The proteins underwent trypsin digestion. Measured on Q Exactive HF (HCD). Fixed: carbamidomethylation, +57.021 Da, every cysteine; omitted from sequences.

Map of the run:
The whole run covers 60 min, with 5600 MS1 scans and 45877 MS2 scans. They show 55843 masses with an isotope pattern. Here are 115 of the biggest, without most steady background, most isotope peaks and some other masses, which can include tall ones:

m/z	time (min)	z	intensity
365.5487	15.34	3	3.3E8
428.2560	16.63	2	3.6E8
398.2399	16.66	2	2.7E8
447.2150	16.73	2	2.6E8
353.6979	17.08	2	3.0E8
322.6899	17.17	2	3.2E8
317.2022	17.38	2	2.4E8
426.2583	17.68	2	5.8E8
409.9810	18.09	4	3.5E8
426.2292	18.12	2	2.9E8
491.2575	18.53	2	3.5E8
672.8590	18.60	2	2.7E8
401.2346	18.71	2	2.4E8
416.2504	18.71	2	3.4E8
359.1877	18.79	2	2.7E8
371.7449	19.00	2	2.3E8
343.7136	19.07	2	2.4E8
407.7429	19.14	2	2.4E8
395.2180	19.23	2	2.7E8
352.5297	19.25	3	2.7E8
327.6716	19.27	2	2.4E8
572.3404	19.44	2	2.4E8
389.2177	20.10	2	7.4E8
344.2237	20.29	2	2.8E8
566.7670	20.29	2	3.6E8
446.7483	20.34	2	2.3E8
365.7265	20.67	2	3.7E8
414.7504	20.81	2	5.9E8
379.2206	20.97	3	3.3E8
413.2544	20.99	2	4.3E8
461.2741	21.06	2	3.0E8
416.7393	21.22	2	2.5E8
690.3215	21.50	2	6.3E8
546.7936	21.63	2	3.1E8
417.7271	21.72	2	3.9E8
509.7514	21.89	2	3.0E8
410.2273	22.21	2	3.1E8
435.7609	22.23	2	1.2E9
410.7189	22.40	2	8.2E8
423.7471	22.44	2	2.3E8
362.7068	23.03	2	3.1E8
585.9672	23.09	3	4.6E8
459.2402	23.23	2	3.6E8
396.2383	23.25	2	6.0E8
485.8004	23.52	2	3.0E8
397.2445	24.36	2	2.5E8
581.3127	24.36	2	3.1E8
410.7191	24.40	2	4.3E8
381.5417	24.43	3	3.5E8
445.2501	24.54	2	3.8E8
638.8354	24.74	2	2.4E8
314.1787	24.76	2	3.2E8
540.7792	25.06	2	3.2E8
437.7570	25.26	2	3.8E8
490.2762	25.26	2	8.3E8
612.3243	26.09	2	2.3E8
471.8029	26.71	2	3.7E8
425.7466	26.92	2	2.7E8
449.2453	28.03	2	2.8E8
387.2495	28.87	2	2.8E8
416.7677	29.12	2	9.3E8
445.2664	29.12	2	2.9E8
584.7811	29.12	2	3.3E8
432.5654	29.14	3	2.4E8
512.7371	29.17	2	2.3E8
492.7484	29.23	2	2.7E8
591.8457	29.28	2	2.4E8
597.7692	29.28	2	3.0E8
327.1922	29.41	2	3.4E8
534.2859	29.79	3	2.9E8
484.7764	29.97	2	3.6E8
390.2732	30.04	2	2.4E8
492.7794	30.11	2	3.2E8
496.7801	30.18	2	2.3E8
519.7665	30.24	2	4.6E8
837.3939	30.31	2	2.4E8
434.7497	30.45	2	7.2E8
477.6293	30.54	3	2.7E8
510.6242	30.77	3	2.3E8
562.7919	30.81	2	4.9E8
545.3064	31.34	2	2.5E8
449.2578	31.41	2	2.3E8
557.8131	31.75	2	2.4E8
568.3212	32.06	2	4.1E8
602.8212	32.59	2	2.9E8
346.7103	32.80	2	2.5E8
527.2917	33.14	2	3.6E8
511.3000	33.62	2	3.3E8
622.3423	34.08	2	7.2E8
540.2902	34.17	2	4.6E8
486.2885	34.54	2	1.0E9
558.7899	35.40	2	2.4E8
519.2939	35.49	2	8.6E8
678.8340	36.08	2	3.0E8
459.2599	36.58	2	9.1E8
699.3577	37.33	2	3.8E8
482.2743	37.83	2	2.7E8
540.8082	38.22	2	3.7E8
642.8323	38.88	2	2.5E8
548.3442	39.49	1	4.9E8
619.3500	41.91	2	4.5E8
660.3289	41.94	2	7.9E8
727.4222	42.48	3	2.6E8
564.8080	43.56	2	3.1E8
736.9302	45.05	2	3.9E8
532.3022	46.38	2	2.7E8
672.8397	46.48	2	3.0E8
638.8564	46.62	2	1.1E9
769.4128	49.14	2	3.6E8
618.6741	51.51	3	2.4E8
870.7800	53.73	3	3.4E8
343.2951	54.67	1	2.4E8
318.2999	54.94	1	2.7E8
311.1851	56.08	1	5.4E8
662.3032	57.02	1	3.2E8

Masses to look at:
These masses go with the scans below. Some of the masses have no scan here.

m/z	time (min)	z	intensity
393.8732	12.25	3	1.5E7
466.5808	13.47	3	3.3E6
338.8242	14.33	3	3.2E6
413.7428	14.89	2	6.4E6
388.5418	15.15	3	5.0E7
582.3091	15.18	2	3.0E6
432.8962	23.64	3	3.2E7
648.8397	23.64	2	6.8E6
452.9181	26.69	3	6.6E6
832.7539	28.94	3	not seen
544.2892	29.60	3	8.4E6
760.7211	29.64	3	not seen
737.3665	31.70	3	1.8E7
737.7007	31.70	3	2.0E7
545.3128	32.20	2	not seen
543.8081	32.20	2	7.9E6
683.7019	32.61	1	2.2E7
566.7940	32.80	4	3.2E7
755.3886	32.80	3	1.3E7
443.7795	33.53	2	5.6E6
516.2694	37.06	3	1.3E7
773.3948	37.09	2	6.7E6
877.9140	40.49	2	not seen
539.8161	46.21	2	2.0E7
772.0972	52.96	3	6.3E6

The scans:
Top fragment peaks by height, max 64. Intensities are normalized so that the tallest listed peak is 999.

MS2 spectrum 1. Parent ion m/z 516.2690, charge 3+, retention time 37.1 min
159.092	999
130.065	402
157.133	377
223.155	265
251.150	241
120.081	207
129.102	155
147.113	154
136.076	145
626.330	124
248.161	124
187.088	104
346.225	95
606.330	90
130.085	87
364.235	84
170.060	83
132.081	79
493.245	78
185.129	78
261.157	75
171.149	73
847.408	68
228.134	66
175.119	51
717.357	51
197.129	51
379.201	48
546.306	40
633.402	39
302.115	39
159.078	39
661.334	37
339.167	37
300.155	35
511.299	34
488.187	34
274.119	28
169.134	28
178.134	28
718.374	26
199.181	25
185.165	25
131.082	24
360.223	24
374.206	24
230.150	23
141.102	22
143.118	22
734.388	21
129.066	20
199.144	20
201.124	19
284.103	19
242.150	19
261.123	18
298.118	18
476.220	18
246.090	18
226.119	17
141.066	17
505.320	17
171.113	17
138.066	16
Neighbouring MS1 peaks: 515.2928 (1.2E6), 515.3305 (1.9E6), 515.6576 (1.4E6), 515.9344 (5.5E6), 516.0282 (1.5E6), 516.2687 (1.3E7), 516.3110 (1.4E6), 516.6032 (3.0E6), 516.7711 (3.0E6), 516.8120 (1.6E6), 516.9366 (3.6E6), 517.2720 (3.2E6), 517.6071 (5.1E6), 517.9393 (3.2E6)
Sequence: HILFDWQINMTK with an M+1 precursor (firm)
Labelled peaks:
| m/z | ion |
|---|---|
| 120.081 | immonium F |
| 129.102 | y1-18 |
| 130.085 | y1-17 |
| 147.113 | y1 |
| 159.092 | immonium W |
| 223.155 | a2 |
| 228.134 | internal IN |
| 230.150 | y2-18 |
| 242.150 | internal QI |
| 246.090 | internal NM |
| 248.161 | y2 |
| 251.150 | b2 |
| 274.119 | internal DW-28 |
| 302.115 | internal DW |
| 346.225 | b3-18 |
| 364.235 | b3 |
| 379.201 | y3 |
| 476.220 | y4-17 |
| 493.245 | y4 |
| 511.299 | b4 |
| 606.330 | y5 |
| 626.330 | b5 |
| 717.357 | y6-17 |
| 734.388 | y6 |

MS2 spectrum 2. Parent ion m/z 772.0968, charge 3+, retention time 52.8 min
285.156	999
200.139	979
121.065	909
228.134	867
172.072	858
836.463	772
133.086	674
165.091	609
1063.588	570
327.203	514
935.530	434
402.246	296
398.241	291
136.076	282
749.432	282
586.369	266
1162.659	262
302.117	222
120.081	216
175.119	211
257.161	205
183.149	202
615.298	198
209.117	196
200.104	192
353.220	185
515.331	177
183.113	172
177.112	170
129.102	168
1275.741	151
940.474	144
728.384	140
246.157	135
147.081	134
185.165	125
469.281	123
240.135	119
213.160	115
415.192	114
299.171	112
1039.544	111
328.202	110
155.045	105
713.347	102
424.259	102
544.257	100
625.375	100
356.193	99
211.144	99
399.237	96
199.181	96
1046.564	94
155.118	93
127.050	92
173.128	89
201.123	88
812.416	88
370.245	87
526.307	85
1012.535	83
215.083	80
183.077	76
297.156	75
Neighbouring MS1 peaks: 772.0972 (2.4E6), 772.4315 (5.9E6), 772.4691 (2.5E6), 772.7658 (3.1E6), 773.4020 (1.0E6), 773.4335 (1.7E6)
Sequence: NLVAAGVADEVLVQVSYAIGVAR (firm)
Labelled peaks:
| m/z | ion |
|---|---|
| 136.076 | immonium Y |
| 175.119 | y1 |
| 185.165 | internal LV-28 |
| 200.104 | internal AAG |
| 200.139 | a2 |
| 213.160 | internal LV |
| 228.134 | b2 |
| 246.157 | y2 |
| 299.171 | internal VAAG |
| 327.203 | b3 |
| 328.202 | y3-17 |
| 370.245 | a4 |
| 398.241 | b4 |
| 402.246 | y4 |
| 469.281 | b5 |
| 515.331 | y5 |
| 586.369 | y6 |
| 749.432 | y7 |
| 836.463 | y8 |
| 935.530 | y9 |
| 940.474 | b10 |
| 1039.544 | b11 |
| 1046.564 | y10-17 |
| 1063.588 | y10 |
| 1162.659 | y11 |
| 1275.741 | y12 |

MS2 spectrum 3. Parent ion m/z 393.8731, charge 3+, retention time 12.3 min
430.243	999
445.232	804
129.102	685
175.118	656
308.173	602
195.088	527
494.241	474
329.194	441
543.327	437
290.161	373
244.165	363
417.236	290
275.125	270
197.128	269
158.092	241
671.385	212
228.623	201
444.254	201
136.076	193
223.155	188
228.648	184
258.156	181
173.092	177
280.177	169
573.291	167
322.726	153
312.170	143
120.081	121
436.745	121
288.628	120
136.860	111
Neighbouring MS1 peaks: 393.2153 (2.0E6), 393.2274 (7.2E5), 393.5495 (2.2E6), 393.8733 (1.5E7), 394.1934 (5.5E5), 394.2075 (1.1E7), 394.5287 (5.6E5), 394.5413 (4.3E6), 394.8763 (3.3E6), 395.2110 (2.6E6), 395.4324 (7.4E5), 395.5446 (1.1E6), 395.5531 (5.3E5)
Sequence: HGLHQLTAM[+15.9949]R (firm)
Labelled peaks:
| m/z | ion |
|---|---|
| 158.092 | y1-17 |
| 175.118 | y1 |
| 195.088 | b2 |
| 258.156 | y2-64 |
| 280.177 | a3 |
| 290.161 | b3-18 |
| 308.173 | b3 |
| 329.194 | y3-64 |
| 417.236 | a4 |
| 430.243 | y4-64 |
| 445.232 | b4 |
| 494.241 | y4 |
| 543.327 | y5-64 |
| 573.291 | b5 |
| 671.385 | y6-64 |

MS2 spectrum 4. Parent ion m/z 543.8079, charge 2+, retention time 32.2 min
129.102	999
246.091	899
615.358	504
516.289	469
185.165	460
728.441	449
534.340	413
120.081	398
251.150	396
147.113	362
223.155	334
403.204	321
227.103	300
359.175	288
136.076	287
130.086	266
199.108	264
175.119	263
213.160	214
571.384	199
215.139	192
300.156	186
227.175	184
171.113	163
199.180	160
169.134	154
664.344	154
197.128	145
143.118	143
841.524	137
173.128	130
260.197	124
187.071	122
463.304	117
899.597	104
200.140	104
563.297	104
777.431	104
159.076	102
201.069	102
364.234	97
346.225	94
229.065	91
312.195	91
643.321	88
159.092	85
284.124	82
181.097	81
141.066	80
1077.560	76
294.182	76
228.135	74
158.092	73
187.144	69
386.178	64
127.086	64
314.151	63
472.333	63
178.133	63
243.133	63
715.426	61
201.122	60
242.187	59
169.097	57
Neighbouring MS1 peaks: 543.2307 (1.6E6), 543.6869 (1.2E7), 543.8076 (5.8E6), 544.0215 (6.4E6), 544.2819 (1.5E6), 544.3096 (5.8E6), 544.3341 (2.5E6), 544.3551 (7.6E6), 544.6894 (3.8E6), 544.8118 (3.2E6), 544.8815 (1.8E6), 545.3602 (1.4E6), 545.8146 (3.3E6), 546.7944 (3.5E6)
Sequence: MNILVIGGGGR (firm)
Labelled peaks:
| m/z | ion |
|---|---|
| 158.092 | y1-17 |
| 175.119 | y1 |
| 228.135 | internal IGG |
| 229.065 | b2-17 |
| 246.091 | b2 |
| 359.175 | b3 |
| 386.178 | y5-17 |
| 403.204 | y5 |
| 516.289 | y6 |
| 615.358 | y7 |
| 728.441 | y8 |
| 841.524 | y9 |
Further peaks fit a co-eluting peptide: HLLVAPVSLKPTLLK (3+), giving y1 147.113, b2 251.150, y2 260.197, b3 364.234, b4 463.304, b5 534.340, y5 571.384, y8 899.597

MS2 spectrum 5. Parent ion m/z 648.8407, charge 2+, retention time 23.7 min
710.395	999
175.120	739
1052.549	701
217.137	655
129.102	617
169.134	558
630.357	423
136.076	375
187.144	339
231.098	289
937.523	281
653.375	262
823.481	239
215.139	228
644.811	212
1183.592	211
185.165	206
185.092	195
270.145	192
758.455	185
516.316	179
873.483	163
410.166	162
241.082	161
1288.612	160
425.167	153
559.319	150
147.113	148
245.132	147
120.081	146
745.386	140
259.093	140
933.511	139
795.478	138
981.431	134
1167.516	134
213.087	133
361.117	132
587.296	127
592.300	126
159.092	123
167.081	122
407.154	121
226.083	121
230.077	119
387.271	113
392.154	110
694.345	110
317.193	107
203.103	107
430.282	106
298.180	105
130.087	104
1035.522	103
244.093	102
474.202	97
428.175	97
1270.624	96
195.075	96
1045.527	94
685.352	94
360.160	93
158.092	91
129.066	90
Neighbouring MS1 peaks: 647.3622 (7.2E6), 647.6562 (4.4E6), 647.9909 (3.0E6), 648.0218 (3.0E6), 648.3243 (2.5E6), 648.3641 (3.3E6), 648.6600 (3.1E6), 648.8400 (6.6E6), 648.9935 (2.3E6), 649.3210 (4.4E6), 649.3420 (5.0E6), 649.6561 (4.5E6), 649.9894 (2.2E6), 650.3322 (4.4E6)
Sequence: IMDNLGHEVIR (firm)
Labelled peaks:
| m/z | ion |
|---|---|
| 158.092 | y1-17 |
| 175.120 | y1 |
| 217.137 | a2 |
| 245.132 | b2 |
| 360.160 | b3 |
| 361.117 | internal MDN |
| 387.271 | y3 |
| 474.202 | b4 |
| 516.316 | y4 |
| 592.300 | y10^2 |
| 653.375 | y5 |
| 710.395 | y6 |
| 823.481 | y7 |
| 937.523 | y8 |
| 1035.522 | y9-17 |
| 1052.549 | y9 |
| 1183.592 | y10 |

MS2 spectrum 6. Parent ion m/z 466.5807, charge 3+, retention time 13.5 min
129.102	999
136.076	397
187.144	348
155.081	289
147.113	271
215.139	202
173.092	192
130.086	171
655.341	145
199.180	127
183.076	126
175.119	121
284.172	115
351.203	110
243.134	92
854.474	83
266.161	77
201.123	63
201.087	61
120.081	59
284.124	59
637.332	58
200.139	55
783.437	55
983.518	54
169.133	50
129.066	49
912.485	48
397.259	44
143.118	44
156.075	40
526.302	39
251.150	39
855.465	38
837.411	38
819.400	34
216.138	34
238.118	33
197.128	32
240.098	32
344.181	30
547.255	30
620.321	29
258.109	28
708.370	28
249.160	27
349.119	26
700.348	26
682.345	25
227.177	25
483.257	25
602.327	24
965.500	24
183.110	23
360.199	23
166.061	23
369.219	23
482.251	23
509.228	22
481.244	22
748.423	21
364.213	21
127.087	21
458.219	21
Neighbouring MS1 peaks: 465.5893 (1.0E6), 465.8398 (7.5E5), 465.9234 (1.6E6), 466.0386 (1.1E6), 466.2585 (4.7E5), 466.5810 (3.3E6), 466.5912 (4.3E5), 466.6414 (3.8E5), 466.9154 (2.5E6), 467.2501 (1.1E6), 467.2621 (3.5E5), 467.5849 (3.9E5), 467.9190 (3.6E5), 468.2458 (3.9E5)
Sequence: EATLEAKEEIHK (firm)
Labelled peaks:
| m/z | ion |
|---|---|
| 129.102 | y1-18 |
| 130.086 | y1-17 |
| 147.113 | y1 |
| 173.092 | a2 |
| 183.076 | b2-18 |
| 201.087 | b2 |
| 266.161 | y2-18 |
| 284.124 | b3-18 |
| 284.172 | y2 |
| 344.181 | internal TLE |
| 397.259 | y3 |
| 483.257 | y8-18^2 |
| 526.302 | y4 |
| 637.332 | y5-18 |
| 655.341 | y5 |
| 783.437 | y6 |
| 854.474 | y7 |
| 965.500 | y8-18 |
| 983.518 | y8 |

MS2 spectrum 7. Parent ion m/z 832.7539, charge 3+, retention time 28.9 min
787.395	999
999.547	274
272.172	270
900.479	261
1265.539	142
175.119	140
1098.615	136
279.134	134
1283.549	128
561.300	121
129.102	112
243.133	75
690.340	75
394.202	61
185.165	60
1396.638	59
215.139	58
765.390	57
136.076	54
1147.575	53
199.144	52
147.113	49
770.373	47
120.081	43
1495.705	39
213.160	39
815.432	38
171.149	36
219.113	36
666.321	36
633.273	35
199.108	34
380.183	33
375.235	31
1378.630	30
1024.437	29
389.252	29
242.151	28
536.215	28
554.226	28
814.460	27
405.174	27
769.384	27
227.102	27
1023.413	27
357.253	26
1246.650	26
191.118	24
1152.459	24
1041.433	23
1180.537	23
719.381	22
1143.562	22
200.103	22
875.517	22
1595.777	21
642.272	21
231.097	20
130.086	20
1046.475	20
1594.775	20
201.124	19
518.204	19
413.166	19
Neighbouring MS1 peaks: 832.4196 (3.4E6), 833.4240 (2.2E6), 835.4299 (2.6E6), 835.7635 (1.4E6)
Sequence: IETNAHVGSDDGSIVVIPEGETVR with an M+2 precursor (firm)
Labelled peaks:
| m/z | ion |
|---|---|
| 171.149 | internal VV-28 |
| 175.119 | y1 |
| 185.165 | internal IV-28 |
| 199.108 | internal PE-28 |
| 199.144 | internal VV |
| 201.124 | internal SI |
| 213.160 | internal IV |
| 215.139 | a2 |
| 227.102 | internal PE |
| 231.097 | internal ET |
| 243.133 | b2 |
| 375.235 | y3 |
| 394.202 | y7^2 |
| 413.166 | internal PEGE |
| 561.300 | y5 |
| 633.273 | b13-18^2 |
| 642.272 | b13^2 |
| 666.321 | b6 |
| 690.340 | y6 |
| 765.390 | b7 |
| 769.384 | y7-18 |
| 770.373 | y7-17 |
| 787.395 | y7 |
| 900.479 | y8 |
| 999.547 | y9 |
| 1098.615 | y10 |
| 1265.539 | b13-18 |
| 1283.549 | b13 |
| 1378.630 | b14-18 |
| 1396.638 | b14 |
| 1495.705 | b15 |
| 1594.775 | b16 |
| 1595.777 | b16 M+1 |

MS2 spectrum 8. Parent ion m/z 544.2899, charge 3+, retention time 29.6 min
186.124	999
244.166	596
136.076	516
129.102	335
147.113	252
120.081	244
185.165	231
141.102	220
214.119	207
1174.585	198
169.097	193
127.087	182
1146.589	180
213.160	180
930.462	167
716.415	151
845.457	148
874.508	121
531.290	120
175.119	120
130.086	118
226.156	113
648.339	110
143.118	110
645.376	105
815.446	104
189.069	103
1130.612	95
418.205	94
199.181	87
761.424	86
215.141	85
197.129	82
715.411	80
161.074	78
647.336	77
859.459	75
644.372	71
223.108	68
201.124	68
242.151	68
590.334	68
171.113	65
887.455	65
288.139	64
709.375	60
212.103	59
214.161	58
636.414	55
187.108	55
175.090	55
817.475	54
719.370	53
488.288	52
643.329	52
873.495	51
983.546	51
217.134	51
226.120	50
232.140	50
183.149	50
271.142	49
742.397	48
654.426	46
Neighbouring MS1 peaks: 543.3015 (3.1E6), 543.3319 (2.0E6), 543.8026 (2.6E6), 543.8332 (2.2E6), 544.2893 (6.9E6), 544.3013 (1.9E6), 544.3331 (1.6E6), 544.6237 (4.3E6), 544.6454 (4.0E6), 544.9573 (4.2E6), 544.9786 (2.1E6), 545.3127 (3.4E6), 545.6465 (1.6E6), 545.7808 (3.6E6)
Sequence: NVGMVFQRPNPFPK (firm)
Labelled peaks:
| m/z | ion |
|---|---|
| 120.081 | immonium F |
| 129.102 | y1-18 |
| 130.086 | y1-17 |
| 147.113 | y1 |
| 186.124 | a2 |
| 214.119 | b2 |
| 226.156 | y2-18 |
| 244.166 | y2 |
| 271.142 | b3 |
| 288.139 | internal VGM |
| 488.288 | y4 |
| 709.375 | y12^2 |
| 983.546 | y8 |
| 1130.612 | y9 |

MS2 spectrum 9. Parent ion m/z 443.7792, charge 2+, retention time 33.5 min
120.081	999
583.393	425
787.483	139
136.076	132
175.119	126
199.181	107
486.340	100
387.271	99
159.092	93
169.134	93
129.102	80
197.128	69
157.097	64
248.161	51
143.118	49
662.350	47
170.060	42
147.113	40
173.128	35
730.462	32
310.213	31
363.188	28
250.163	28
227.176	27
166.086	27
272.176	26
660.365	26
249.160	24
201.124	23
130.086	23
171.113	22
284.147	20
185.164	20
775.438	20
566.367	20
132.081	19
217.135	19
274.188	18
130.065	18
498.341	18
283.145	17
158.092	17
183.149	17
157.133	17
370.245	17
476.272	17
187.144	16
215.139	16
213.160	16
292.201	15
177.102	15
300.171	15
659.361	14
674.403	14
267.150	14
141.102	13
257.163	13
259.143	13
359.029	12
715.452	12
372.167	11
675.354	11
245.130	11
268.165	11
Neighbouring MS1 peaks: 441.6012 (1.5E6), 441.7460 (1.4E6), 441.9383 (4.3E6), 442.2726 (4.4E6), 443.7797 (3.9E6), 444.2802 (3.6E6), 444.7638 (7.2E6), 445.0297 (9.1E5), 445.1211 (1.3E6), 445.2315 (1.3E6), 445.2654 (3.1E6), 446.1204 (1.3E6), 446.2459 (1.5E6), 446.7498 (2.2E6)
Sequence: VGFPVLVR (good)
Labelled peaks:
| m/z | ion |
|---|---|
| 120.081 | immonium F |
| 129.102 | a2 |
| 157.097 | b2 |
| 158.092 | y1-17 |
| 169.134 | internal PV-28 |
| 175.119 | y1 |
| 185.164 | internal VL-28 |
| 197.128 | internal PV |
| 213.160 | internal VL |
| 217.135 | internal FP-28 |
| 245.130 | internal FP |
| 257.163 | y2-17 |
| 274.188 | y2 |
| 292.201 | y5^2 |
| 310.213 | internal PVL |
| 370.245 | y3-17 |
| 387.271 | y3 |
| 486.340 | y4 |
| 566.367 | y5-17 |
| 583.393 | y5 |
| 730.462 | y6 |
| 787.483 | y7 |

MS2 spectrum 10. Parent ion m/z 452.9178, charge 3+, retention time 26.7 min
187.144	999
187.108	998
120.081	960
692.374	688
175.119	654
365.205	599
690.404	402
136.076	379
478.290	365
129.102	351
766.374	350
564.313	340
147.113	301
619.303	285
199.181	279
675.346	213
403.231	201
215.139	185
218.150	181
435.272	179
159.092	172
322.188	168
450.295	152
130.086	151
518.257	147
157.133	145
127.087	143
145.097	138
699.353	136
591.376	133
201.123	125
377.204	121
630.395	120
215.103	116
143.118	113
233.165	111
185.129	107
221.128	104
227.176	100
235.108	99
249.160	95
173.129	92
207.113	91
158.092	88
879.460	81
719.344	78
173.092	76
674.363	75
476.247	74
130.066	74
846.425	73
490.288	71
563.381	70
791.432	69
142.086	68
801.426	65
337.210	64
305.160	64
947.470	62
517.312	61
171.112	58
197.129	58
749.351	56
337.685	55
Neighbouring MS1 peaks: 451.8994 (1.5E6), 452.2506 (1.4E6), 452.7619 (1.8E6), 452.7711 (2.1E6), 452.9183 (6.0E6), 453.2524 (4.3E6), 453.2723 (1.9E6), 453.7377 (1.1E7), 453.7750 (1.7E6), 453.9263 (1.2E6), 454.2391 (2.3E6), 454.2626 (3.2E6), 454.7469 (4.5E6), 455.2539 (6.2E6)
Sequence: RAHLLFTDLDR (fair); else RAHLLFTDIDR (speculative)
Labelled peaks under the best match:
| m/z | ion |
|---|---|
| 120.081 | immonium F |
| 158.092 | y1-17 |
| 175.119 | y1 |
| 322.188 | internal AHL |
| 337.210 | a3 |
| 365.205 | b3 |
| 377.204 | y9^3 |
| 403.231 | y3 |
| 435.272 | internal AHLL |
| 450.295 | a4 |
| 478.290 | b4 |
| 518.257 | y4 |
| 563.381 | a5 |
| 591.376 | b5 |
| 619.303 | y5 |
| 749.351 | y6-17 |
| 766.374 | y6 |
| 879.460 | y7 |

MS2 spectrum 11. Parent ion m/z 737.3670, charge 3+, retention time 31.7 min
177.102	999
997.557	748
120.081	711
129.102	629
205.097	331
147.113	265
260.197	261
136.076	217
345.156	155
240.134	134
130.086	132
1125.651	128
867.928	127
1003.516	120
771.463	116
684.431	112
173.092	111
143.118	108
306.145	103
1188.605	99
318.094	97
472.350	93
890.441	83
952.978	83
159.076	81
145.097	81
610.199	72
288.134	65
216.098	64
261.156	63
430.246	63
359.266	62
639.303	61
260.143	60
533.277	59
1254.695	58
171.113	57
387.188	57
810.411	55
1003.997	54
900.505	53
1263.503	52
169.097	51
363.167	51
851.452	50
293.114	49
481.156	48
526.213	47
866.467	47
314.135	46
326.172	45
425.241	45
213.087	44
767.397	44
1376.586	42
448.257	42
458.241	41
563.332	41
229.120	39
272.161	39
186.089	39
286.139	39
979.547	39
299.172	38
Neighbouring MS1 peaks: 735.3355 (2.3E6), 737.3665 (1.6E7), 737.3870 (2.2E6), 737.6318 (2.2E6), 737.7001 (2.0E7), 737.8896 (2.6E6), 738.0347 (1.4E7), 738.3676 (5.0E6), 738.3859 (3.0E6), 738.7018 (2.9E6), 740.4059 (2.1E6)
Sequence: GFTGIDSDYEKPESPDLVLK (firm)
Labelled peaks:
| m/z | ion |
|---|---|
| 120.081 | immonium F |
| 129.102 | y1-18 |
| 130.086 | y1-17 |
| 136.076 | immonium Y |
| 143.118 | internal GI-28 |
| 147.113 | y1 |
| 159.076 | internal TG |
| 171.113 | internal GI |
| 177.102 | a2 |
| 205.097 | b2 |
| 213.087 | internal PD |
| 229.120 | internal ID |
| 260.197 | y2 |
| 272.161 | internal TGI |
| 286.139 | internal GID |
| 288.134 | b3-18 |
| 293.114 | internal YE |
| 306.145 | b3 |
| 314.135 | internal PES |
| 318.094 | internal DSD |
| 326.172 | internal PDL |
| 345.156 | b4-18 |
| 359.266 | y3 |
| 363.167 | b4 |
| 387.188 | internal TGID |
| 425.241 | internal PDLV |
| 458.241 | b5-18 |
| 472.350 | y4 |
| 481.156 | internal DSDY |
| 526.213 | internal PESPD |
| 563.332 | y10^2 |
| 639.303 | internal PESPDL |
| 684.431 | y6 |
| 771.463 | y7 |
| 810.411 | y14^2 |
| 867.928 | y15^2 |
| 900.505 | y8 |
| 952.978 | y17^2 |
| 979.547 | y9-18 |
| 997.557 | y9 |
| 1125.651 | y10 |
| 1254.695 | y11 |

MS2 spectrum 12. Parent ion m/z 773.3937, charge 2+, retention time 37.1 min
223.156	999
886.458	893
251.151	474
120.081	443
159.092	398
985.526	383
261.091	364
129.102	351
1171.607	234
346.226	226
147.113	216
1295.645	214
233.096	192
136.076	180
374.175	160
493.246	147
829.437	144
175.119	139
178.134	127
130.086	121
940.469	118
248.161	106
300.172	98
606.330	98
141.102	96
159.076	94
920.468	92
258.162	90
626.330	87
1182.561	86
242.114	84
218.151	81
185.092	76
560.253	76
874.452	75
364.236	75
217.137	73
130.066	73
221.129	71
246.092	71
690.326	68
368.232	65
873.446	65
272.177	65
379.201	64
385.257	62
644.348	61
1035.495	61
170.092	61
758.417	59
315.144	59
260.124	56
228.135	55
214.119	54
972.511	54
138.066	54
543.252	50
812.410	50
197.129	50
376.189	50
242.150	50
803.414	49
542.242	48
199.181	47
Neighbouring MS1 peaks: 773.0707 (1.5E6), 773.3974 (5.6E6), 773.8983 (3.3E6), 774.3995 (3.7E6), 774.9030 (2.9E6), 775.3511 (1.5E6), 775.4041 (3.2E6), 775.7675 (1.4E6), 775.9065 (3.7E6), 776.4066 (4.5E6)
Sequence: HILFDWQINMTK (good)
Labelled peaks:
| m/z | ion |
|---|---|
| 120.081 | immonium F |
| 129.102 | y1-18 |
| 130.086 | y1-17 |
| 147.113 | y1 |
| 159.092 | immonium W |
| 223.156 | a2 |
| 228.135 | internal IN |
| 233.096 | internal MT |
| 242.150 | internal QI |
| 246.092 | internal NM |
| 248.161 | y2 |
| 251.151 | b2 |
| 315.144 | internal WQ |
| 346.226 | b3-18 |
| 364.236 | b3 |
| 376.189 | internal LFD |
| 379.201 | y3 |
| 493.246 | y4 |
| 606.330 | y5 |
| 626.330 | b5 |
| 812.410 | b6 |
| 920.468 | y7 |
| 940.469 | b7 |
| 1035.495 | y8 |
| 1182.561 | y9 |
| 1295.645 | y10 |

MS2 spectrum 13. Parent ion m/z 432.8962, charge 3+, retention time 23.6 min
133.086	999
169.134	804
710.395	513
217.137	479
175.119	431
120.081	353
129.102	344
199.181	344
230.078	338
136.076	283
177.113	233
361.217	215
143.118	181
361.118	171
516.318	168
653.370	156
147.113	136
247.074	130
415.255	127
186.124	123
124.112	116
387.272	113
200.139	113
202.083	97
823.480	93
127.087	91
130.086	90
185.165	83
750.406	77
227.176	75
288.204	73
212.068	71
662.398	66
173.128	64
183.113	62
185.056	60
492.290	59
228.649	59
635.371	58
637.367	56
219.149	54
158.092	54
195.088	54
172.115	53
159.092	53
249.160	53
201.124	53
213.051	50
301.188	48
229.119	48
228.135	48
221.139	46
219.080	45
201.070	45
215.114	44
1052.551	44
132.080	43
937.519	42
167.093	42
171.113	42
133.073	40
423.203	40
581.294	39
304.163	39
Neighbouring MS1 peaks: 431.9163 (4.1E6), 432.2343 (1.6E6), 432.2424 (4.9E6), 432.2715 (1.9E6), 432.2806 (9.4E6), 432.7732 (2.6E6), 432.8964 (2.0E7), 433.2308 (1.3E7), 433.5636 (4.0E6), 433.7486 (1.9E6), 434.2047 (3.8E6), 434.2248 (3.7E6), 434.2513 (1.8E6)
The same neutral mass as scan 5, in a different charge state and at about the same time. Recurring here: scan 5's y1, y3, y4, y5, y6, y7, y8 and y9.
Sequence: IMDNLGHEVIR (firm)
Labelled peaks:
| m/z | ion |
|---|---|
| 158.092 | y1-17 |
| 175.119 | y1 |
| 217.137 | a2 |
| 288.204 | y2 |
| 361.118 | internal MDN |
| 387.272 | y3 |
| 516.318 | y4 |
| 653.370 | y5 |
| 710.395 | y6 |
| 823.480 | y7 |
| 937.519 | y8 |
| 1052.551 | y9 |

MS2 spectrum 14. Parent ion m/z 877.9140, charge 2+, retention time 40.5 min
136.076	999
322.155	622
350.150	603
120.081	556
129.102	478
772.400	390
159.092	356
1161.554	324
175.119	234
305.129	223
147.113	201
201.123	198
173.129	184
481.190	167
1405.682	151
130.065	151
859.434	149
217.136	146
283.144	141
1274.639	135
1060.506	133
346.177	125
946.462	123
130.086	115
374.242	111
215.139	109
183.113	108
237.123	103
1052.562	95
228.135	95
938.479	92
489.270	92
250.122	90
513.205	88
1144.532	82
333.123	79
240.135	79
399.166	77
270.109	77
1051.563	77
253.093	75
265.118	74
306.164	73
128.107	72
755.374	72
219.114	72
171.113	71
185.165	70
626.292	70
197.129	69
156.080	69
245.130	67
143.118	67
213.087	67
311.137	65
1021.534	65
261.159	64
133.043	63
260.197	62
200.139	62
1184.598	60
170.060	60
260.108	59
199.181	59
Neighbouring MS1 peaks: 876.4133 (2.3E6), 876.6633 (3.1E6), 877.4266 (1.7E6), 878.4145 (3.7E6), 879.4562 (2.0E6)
Sequence: WYMITNSSPWDNLK (firm)
Labelled peaks:
| m/z | ion |
|---|---|
| 129.102 | y1-18 |
| 130.086 | y1-17 |
| 136.076 | immonium Y |
| 147.113 | y1 |
| 159.092 | immonium W |
| 197.129 | internal IT-18 |
| 200.139 | internal NL-28 |
| 215.139 | internal IT |
| 217.136 | internal MI-28 |
| 228.135 | internal NL |
| 245.130 | internal MI |
| 260.197 | y2 |
| 322.155 | a2 |
| 346.177 | internal MIT |
| 350.150 | b2 |
| 374.242 | y3 |
| 399.166 | internal PWD |
| 481.190 | b3 |
| 489.270 | y4 |
| 626.292 | internal PWDNL |
| 755.374 | y6-17 |
| 772.400 | y6 |
| 859.434 | y7 |
| 946.462 | y8 |
| 1060.506 | y9 |
| 1144.532 | y10-17 |
| 1161.554 | y10 |
| 1274.639 | y11 |
| 1405.682 | y12 |

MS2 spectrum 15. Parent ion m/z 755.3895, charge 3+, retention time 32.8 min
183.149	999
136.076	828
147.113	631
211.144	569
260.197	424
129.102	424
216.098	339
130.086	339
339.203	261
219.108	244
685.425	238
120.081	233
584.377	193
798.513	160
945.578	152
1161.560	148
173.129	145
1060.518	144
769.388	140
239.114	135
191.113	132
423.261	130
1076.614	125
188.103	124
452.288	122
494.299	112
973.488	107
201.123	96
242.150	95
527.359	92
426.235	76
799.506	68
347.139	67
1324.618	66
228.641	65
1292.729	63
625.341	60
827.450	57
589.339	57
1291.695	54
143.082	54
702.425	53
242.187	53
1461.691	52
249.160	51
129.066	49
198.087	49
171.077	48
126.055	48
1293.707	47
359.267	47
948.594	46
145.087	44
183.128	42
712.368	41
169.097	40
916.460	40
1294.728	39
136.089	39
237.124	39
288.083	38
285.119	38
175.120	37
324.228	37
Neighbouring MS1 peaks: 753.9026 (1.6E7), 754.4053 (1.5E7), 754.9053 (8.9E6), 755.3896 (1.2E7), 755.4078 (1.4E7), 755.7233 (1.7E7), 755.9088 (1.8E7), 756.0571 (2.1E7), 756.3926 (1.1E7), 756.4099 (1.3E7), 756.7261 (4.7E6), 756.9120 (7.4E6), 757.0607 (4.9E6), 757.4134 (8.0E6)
Sequence: LPIQLHTHYTSGFGSMAYLK (firm)
Labelled peaks:
| m/z | ion |
|---|---|
| 120.081 | immonium F |
| 129.102 | y1-18 |
| 130.086 | y1-17 |
| 136.076 | immonium Y |
| 147.113 | y1 |
| 183.149 | a2 |
| 211.144 | b2 |
| 239.114 | internal HT |
| 242.150 | internal IQ |
| 242.187 | y2-18 |
| 260.197 | y2 |
| 324.228 | b3 |
| 339.203 | internal PIQ |
| 347.139 | internal GSMA |
| 423.261 | y3 |
| 452.288 | b4 |
| 494.299 | y4 |
| 625.341 | y5 |
| 702.425 | b6 |
| 712.368 | y6 |
| 769.388 | y7 |
| 916.460 | y8 |
| 973.488 | y9 |
| 1060.518 | y10 |
| 1161.560 | y11 |
| 1291.695 | b11 |
| 1324.618 | y12 |
| 1461.691 | y13 |
Further peaks fit a co-eluting peptide: NTSQMFITGPAVIK (2+), giving b2 216.098, y3 359.267, y5 527.359, y6 584.377, y7 685.425, y8 798.513, y9 945.578, y10 1076.614

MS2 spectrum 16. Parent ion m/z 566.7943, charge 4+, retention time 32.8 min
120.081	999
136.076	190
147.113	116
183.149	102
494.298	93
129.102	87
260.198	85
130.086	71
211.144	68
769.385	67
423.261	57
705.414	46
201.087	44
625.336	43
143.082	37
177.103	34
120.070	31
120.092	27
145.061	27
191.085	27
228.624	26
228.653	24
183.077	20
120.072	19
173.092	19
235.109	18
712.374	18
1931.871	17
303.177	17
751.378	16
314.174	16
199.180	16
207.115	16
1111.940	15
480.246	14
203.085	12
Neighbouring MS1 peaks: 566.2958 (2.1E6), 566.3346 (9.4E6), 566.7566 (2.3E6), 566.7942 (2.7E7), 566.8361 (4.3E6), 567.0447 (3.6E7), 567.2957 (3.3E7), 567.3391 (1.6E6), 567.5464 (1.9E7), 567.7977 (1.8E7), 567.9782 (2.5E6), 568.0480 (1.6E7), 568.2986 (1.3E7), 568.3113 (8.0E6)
The same neutral mass as scan 15, in a different charge state and at about the same time. Recurring here: that scan's b2, y1, y2, y3, y4, y5, y6 and y7.
Sequence: LPIQLHTHYTSGFGSMAYLK (good)
Labelled peaks:
| m/z | ion |
|---|---|
| 120.081 | immonium F |
| 129.102 | y1-18 |
| 130.086 | y1-17 |
| 136.076 | immonium Y |
| 145.061 | internal SG |
| 147.113 | y1 |
| 183.149 | a2 |
| 203.085 | internal MA |
| 207.115 | internal AY-28 |
| 211.144 | b2 |
| 235.109 | internal AY |
| 260.198 | y2 |
| 423.261 | y3 |
| 494.298 | y4 |
| 625.336 | y5 |
| 712.374 | y6 |
| 751.378 | y7-18 |
| 769.385 | y7 |

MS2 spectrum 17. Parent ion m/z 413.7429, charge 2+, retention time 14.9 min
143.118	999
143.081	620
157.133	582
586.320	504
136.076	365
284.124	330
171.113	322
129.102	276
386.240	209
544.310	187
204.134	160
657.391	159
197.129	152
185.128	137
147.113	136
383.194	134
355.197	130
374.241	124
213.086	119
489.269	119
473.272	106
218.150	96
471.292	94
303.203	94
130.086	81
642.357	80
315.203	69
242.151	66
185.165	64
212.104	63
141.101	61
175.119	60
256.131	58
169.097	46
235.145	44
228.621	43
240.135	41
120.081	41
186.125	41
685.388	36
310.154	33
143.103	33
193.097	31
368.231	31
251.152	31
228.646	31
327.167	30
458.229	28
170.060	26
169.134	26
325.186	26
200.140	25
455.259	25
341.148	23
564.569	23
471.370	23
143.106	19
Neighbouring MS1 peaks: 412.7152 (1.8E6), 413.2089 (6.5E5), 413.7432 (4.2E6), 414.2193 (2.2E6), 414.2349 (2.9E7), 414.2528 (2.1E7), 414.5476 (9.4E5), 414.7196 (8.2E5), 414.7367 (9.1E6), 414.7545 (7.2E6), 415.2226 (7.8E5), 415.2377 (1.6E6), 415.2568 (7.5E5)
Sequence: AIGNPNIK (tentative)
Labelled peaks:
| m/z | ion |
|---|---|
| 129.102 | y1-18 |
| 130.086 | y1-17 |
| 147.113 | y1 |
| 157.133 | a2 |
| 185.128 | b2 |
| 242.151 | b3 |
| 374.241 | y3 |
| 471.292 | y4 |
| 642.357 | y6 |
Further peaks fit a co-eluting peptide: AAVPDAVGK (2+), giving b2 143.081, y2 204.134, y3 303.203, y5 489.269, y6 586.320, y7 685.388

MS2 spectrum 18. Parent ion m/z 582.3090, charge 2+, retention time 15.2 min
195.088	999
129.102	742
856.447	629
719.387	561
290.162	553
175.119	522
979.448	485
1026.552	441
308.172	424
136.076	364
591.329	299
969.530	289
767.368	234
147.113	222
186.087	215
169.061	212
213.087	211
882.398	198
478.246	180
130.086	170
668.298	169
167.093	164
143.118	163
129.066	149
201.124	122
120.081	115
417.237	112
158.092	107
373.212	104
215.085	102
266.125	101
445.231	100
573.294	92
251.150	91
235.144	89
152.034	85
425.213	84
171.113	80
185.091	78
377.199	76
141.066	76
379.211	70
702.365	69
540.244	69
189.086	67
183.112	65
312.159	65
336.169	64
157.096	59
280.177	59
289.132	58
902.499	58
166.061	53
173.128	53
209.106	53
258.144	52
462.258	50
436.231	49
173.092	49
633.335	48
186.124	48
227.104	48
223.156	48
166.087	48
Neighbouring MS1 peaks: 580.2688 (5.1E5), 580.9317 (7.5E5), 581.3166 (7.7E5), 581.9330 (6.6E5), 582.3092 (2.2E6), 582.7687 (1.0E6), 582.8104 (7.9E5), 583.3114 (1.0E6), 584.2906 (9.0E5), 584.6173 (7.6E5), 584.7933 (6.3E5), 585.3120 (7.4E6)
Compared with scan 3, the neutral mass is about 15.99 Da lighter. Shared peaks include scan 3's b2, b3, b4, b5 and y1. Shifted by that mass: scan 3's y4 to 478.246.
Sequence: HGLHQLTAMR (firm)
Labelled peaks:
| m/z | ion |
|---|---|
| 143.118 | internal GL-28 |
| 158.092 | y1-17 |
| 167.093 | a2 |
| 171.113 | internal GL |
| 173.092 | internal TA |
| 175.119 | y1 |
| 195.088 | b2 |
| 223.156 | internal LH-28 |
| 251.150 | internal LH |
| 266.125 | internal HQ |
| 280.177 | a3 |
| 289.132 | y2-17 |
| 290.162 | b3-18 |
| 308.172 | b3 |
| 377.199 | y3 |
| 379.211 | internal LHQ |
| 417.237 | a4 |
| 436.231 | internal GLHQ |
| 445.231 | b4 |
| 478.246 | y4 |
| 573.294 | b5 |
| 591.329 | y5 |
| 702.365 | y6-17 |
| 719.387 | y6 |
| 856.447 | y7 |
| 969.530 | y8 |
| 1026.552 | y9 |

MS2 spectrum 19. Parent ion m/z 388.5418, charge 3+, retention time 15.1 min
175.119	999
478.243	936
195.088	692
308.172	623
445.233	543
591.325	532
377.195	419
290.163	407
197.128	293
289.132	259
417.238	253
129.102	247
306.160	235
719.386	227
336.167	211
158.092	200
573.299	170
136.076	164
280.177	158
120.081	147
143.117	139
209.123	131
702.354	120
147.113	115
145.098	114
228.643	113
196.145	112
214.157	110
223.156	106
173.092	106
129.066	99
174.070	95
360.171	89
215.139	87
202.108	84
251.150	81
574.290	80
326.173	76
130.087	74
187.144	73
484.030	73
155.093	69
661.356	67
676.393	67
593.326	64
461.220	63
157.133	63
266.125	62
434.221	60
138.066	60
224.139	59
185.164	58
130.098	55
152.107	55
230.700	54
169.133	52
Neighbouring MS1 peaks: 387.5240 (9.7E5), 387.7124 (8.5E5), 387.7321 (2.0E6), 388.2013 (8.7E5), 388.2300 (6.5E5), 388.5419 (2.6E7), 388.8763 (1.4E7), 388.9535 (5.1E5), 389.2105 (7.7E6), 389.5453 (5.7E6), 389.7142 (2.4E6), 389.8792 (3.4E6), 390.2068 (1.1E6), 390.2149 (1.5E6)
Same neutral mass as scan 18, in a different charge state and at about the same time. The peaks in common include scan 18's b2, b3, b4, y1, y3, y4, y5 and y6.
Sequence: HGLHQLTAMR (firm)
Labelled peaks:
| m/z | ion |
|---|---|
| 145.098 | internal TA-28 |
| 158.092 | y1-17 |
| 173.092 | internal TA |
| 175.119 | y1 |
| 187.144 | internal LT-28 |
| 195.088 | b2 |
| 197.128 | internal LT-18 |
| 215.139 | internal LT |
| 223.156 | internal LH-28 |
| 251.150 | internal LH |
| 266.125 | internal HQ |
| 280.177 | a3 |
| 289.132 | y2-17 |
| 290.163 | b3-18 |
| 306.160 | y2 |
| 308.172 | b3 |
| 360.171 | y3-17 |
| 377.195 | y3 |
| 417.238 | a4 |
| 445.233 | b4 |
| 461.220 | y4-17 |
| 478.243 | y4 |
| 591.325 | y5 |
| 702.354 | y6-17 |
| 719.386 | y6 |

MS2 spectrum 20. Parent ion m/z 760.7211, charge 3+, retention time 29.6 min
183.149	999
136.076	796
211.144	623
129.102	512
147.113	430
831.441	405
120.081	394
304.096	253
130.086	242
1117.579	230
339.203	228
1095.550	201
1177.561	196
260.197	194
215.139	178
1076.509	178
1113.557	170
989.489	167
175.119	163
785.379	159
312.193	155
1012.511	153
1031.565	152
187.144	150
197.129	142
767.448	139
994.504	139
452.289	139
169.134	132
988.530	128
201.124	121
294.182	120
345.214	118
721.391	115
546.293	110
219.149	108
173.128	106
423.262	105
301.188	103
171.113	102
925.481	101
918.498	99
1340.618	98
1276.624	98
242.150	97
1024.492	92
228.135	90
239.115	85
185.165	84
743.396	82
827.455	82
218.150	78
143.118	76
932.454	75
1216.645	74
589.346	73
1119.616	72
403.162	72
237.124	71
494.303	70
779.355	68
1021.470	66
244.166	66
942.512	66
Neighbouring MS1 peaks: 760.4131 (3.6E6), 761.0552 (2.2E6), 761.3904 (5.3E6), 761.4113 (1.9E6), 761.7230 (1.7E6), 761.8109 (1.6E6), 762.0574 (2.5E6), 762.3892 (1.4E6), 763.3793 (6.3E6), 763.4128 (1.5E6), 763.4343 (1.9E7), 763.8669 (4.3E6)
Compared with scan 16, the neutral mass is about 15.99 Da heavier. Recurring here: scan 16's b2, y1, y2, y3 and y4. Shifted by that mass: that scan's y7 to 785.379.
Sequence: LPIQLHTHYTSGFGSM[+15.9949]AYLK (firm)
Labelled peaks:
| m/z | ion |
|---|---|
| 120.081 | immonium F |
| 129.102 | y1-18 |
| 130.086 | y1-17 |
| 136.076 | immonium Y |
| 147.113 | y1 |
| 183.149 | a2 |
| 211.144 | b2 |
| 239.115 | internal HT |
| 242.150 | internal IQ |
| 260.197 | y2 |
| 339.203 | internal PIQ |
| 423.262 | y3 |
| 452.289 | b4 |
| 494.303 | y4 |
| 589.346 | internal PIQLH |
| 721.391 | y7-64 |
| 785.379 | y7 |
| 925.481 | y9-64 |
| 932.454 | y8 |
| 989.489 | y9 |
| 1012.511 | y10-64 |
| 1076.509 | y10 |
| 1113.557 | y11-64 |
| 1177.561 | y11 |
| 1276.624 | y12-64 |
| 1340.618 | y12 |

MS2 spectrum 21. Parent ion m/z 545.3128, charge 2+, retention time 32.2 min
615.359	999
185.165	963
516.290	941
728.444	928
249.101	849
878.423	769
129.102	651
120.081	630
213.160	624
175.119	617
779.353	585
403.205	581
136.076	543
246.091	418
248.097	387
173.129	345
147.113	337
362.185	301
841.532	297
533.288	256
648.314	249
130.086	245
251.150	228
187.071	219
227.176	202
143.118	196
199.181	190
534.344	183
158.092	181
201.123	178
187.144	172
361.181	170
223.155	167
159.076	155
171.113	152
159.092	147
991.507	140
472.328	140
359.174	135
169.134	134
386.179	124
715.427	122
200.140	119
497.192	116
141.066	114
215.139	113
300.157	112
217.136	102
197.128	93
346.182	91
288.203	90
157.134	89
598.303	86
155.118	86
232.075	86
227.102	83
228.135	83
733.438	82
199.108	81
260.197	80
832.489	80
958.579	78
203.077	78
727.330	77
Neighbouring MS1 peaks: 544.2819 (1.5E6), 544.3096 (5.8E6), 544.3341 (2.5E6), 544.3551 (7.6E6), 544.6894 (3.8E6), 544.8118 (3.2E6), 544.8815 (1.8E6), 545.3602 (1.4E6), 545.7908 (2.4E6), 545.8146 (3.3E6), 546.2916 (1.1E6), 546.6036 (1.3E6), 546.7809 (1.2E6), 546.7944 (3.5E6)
Sequence: MNILVIGGGGR with an M+3 precursor (firm)
Labelled peaks:
| m/z | ion |
|---|---|
| 158.092 | y1-17 |
| 175.119 | y1 |
| 228.135 | internal IGG |
| 246.091 | b2 |
| 346.182 | y4 |
| 359.174 | b3 |
| 386.179 | y5-17 |
| 403.205 | y5 |
| 516.290 | y6 |
| 615.359 | y7 |
| 728.444 | y8 |
| 841.532 | y9 |

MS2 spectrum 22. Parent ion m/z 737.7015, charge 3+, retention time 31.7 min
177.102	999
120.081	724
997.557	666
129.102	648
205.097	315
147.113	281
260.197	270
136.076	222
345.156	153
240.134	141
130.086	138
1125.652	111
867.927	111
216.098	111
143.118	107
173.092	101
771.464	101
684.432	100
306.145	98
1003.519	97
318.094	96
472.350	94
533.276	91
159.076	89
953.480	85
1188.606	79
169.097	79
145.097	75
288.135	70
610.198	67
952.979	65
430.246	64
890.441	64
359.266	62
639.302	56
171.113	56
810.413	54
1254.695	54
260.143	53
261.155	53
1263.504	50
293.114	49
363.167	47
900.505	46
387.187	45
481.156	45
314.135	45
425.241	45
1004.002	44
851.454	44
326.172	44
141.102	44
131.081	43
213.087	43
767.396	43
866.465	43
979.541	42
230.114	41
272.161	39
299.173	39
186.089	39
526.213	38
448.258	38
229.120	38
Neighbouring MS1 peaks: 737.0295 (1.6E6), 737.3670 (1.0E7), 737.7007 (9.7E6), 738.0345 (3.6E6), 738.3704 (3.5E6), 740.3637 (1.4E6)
Sequence: GFTGIDSDYEKPESPDLVLK with an M+1 precursor (firm)
Labelled peaks:
| m/z | ion |
|---|---|
| 120.081 | immonium F |
| 129.102 | y1-18 |
| 130.086 | y1-17 |
| 131.081 | internal TG-28 |
| 136.076 | immonium Y |
| 143.118 | internal GI-28 |
| 147.113 | y1 |
| 159.076 | internal TG |
| 171.113 | internal GI |
| 177.102 | a2 |
| 205.097 | b2 |
| 213.087 | internal PD |
| 229.120 | internal ID |
| 260.197 | y2 |
| 272.161 | internal TGI |
| 288.135 | b3-18 |
| 293.114 | internal YE |
| 306.145 | b3 |
| 314.135 | internal PES |
| 318.094 | internal DSD |
| 326.172 | internal PDL |
| 345.156 | b4-18 |
| 359.266 | y3 |
| 363.167 | b4 |
| 387.187 | internal TGID |
| 425.241 | internal PDLV |
| 472.350 | y4 |
| 481.156 | internal DSDY |
| 526.213 | internal PESPD |
| 639.302 | internal PESPDL |
| 684.432 | y6 |
| 771.464 | y7 |
| 810.413 | y14^2 |
| 867.927 | y15^2 |
| 900.505 | y8 |
| 952.979 | y17^2 |
| 953.480 | y17^2 M+1 |
| 979.541 | y9-18 |
| 997.557 | y9 |
| 1125.652 | y10 |
| 1254.695 | y11 |

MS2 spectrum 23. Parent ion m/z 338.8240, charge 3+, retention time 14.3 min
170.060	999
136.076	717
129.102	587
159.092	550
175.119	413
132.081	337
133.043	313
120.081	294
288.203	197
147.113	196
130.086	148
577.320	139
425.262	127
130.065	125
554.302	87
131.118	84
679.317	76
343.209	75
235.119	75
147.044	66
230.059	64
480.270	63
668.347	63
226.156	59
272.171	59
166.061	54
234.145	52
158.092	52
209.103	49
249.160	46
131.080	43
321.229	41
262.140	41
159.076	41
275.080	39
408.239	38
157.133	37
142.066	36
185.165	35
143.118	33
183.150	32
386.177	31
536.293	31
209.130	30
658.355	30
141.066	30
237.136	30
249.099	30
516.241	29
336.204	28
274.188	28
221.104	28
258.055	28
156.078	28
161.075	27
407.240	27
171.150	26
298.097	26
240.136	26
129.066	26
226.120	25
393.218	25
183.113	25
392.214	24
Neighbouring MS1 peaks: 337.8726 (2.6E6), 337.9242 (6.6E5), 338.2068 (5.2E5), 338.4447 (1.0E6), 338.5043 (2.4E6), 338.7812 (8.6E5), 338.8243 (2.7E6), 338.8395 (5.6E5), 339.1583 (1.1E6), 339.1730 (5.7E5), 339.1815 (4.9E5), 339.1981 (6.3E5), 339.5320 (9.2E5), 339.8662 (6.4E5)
Sequence: WCNEHLR (good)
Labelled peaks:
| m/z | ion |
|---|---|
| 133.043 | immonium C(cam) |
| 158.092 | y1-17 |
| 159.092 | immonium W |
| 175.119 | y1 |
| 288.203 | y2 |
| 408.239 | y3-17 |
| 425.262 | y3 |
| 536.293 | y4-18 |
| 554.302 | y4 |
| 668.347 | y5 |

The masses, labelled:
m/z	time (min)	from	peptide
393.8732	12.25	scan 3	HGLHQLTAM[+15.9949]R
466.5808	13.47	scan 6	EATLEAKEEIHK
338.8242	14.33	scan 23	WCNEHLR
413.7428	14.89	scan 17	AIGNPNIK (uncertain)
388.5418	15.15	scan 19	HGLHQLTAMR
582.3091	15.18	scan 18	HGLHQLTAMR
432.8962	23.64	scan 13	IMDNLGHEVIR
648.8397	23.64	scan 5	IMDNLGHEVIR
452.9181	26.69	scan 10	RAHLLFTDLDR (I or L uncertain)
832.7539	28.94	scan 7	IETNAHVGSDDGSIVVIPEGETVR with an M+2 precursor
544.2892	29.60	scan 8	NVGMVFQRPNPFPK
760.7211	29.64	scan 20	LPIQLHTHYTSGFGSM[+15.9949]AYLK
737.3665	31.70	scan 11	GFTGIDSDYEKPESPDLVLK
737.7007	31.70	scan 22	GFTGIDSDYEKPESPDLVLK with an M+1 precursor
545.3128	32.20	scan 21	MNILVIGGGGR with an M+3 precursor
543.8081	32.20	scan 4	MNILVIGGGGR
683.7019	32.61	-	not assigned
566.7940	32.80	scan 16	LPIQLHTHYTSGFGSMAYLK
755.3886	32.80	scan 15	LPIQLHTHYTSGFGSMAYLK
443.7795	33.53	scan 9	VGFPVLVR
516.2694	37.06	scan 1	HILFDWQINMTK with an M+1 precursor
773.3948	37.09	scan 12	HILFDWQINMTK
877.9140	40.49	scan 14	WYMITNSSPWDNLK
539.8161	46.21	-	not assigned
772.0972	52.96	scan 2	NLVAAGVADEVLVQVSYAIGVAR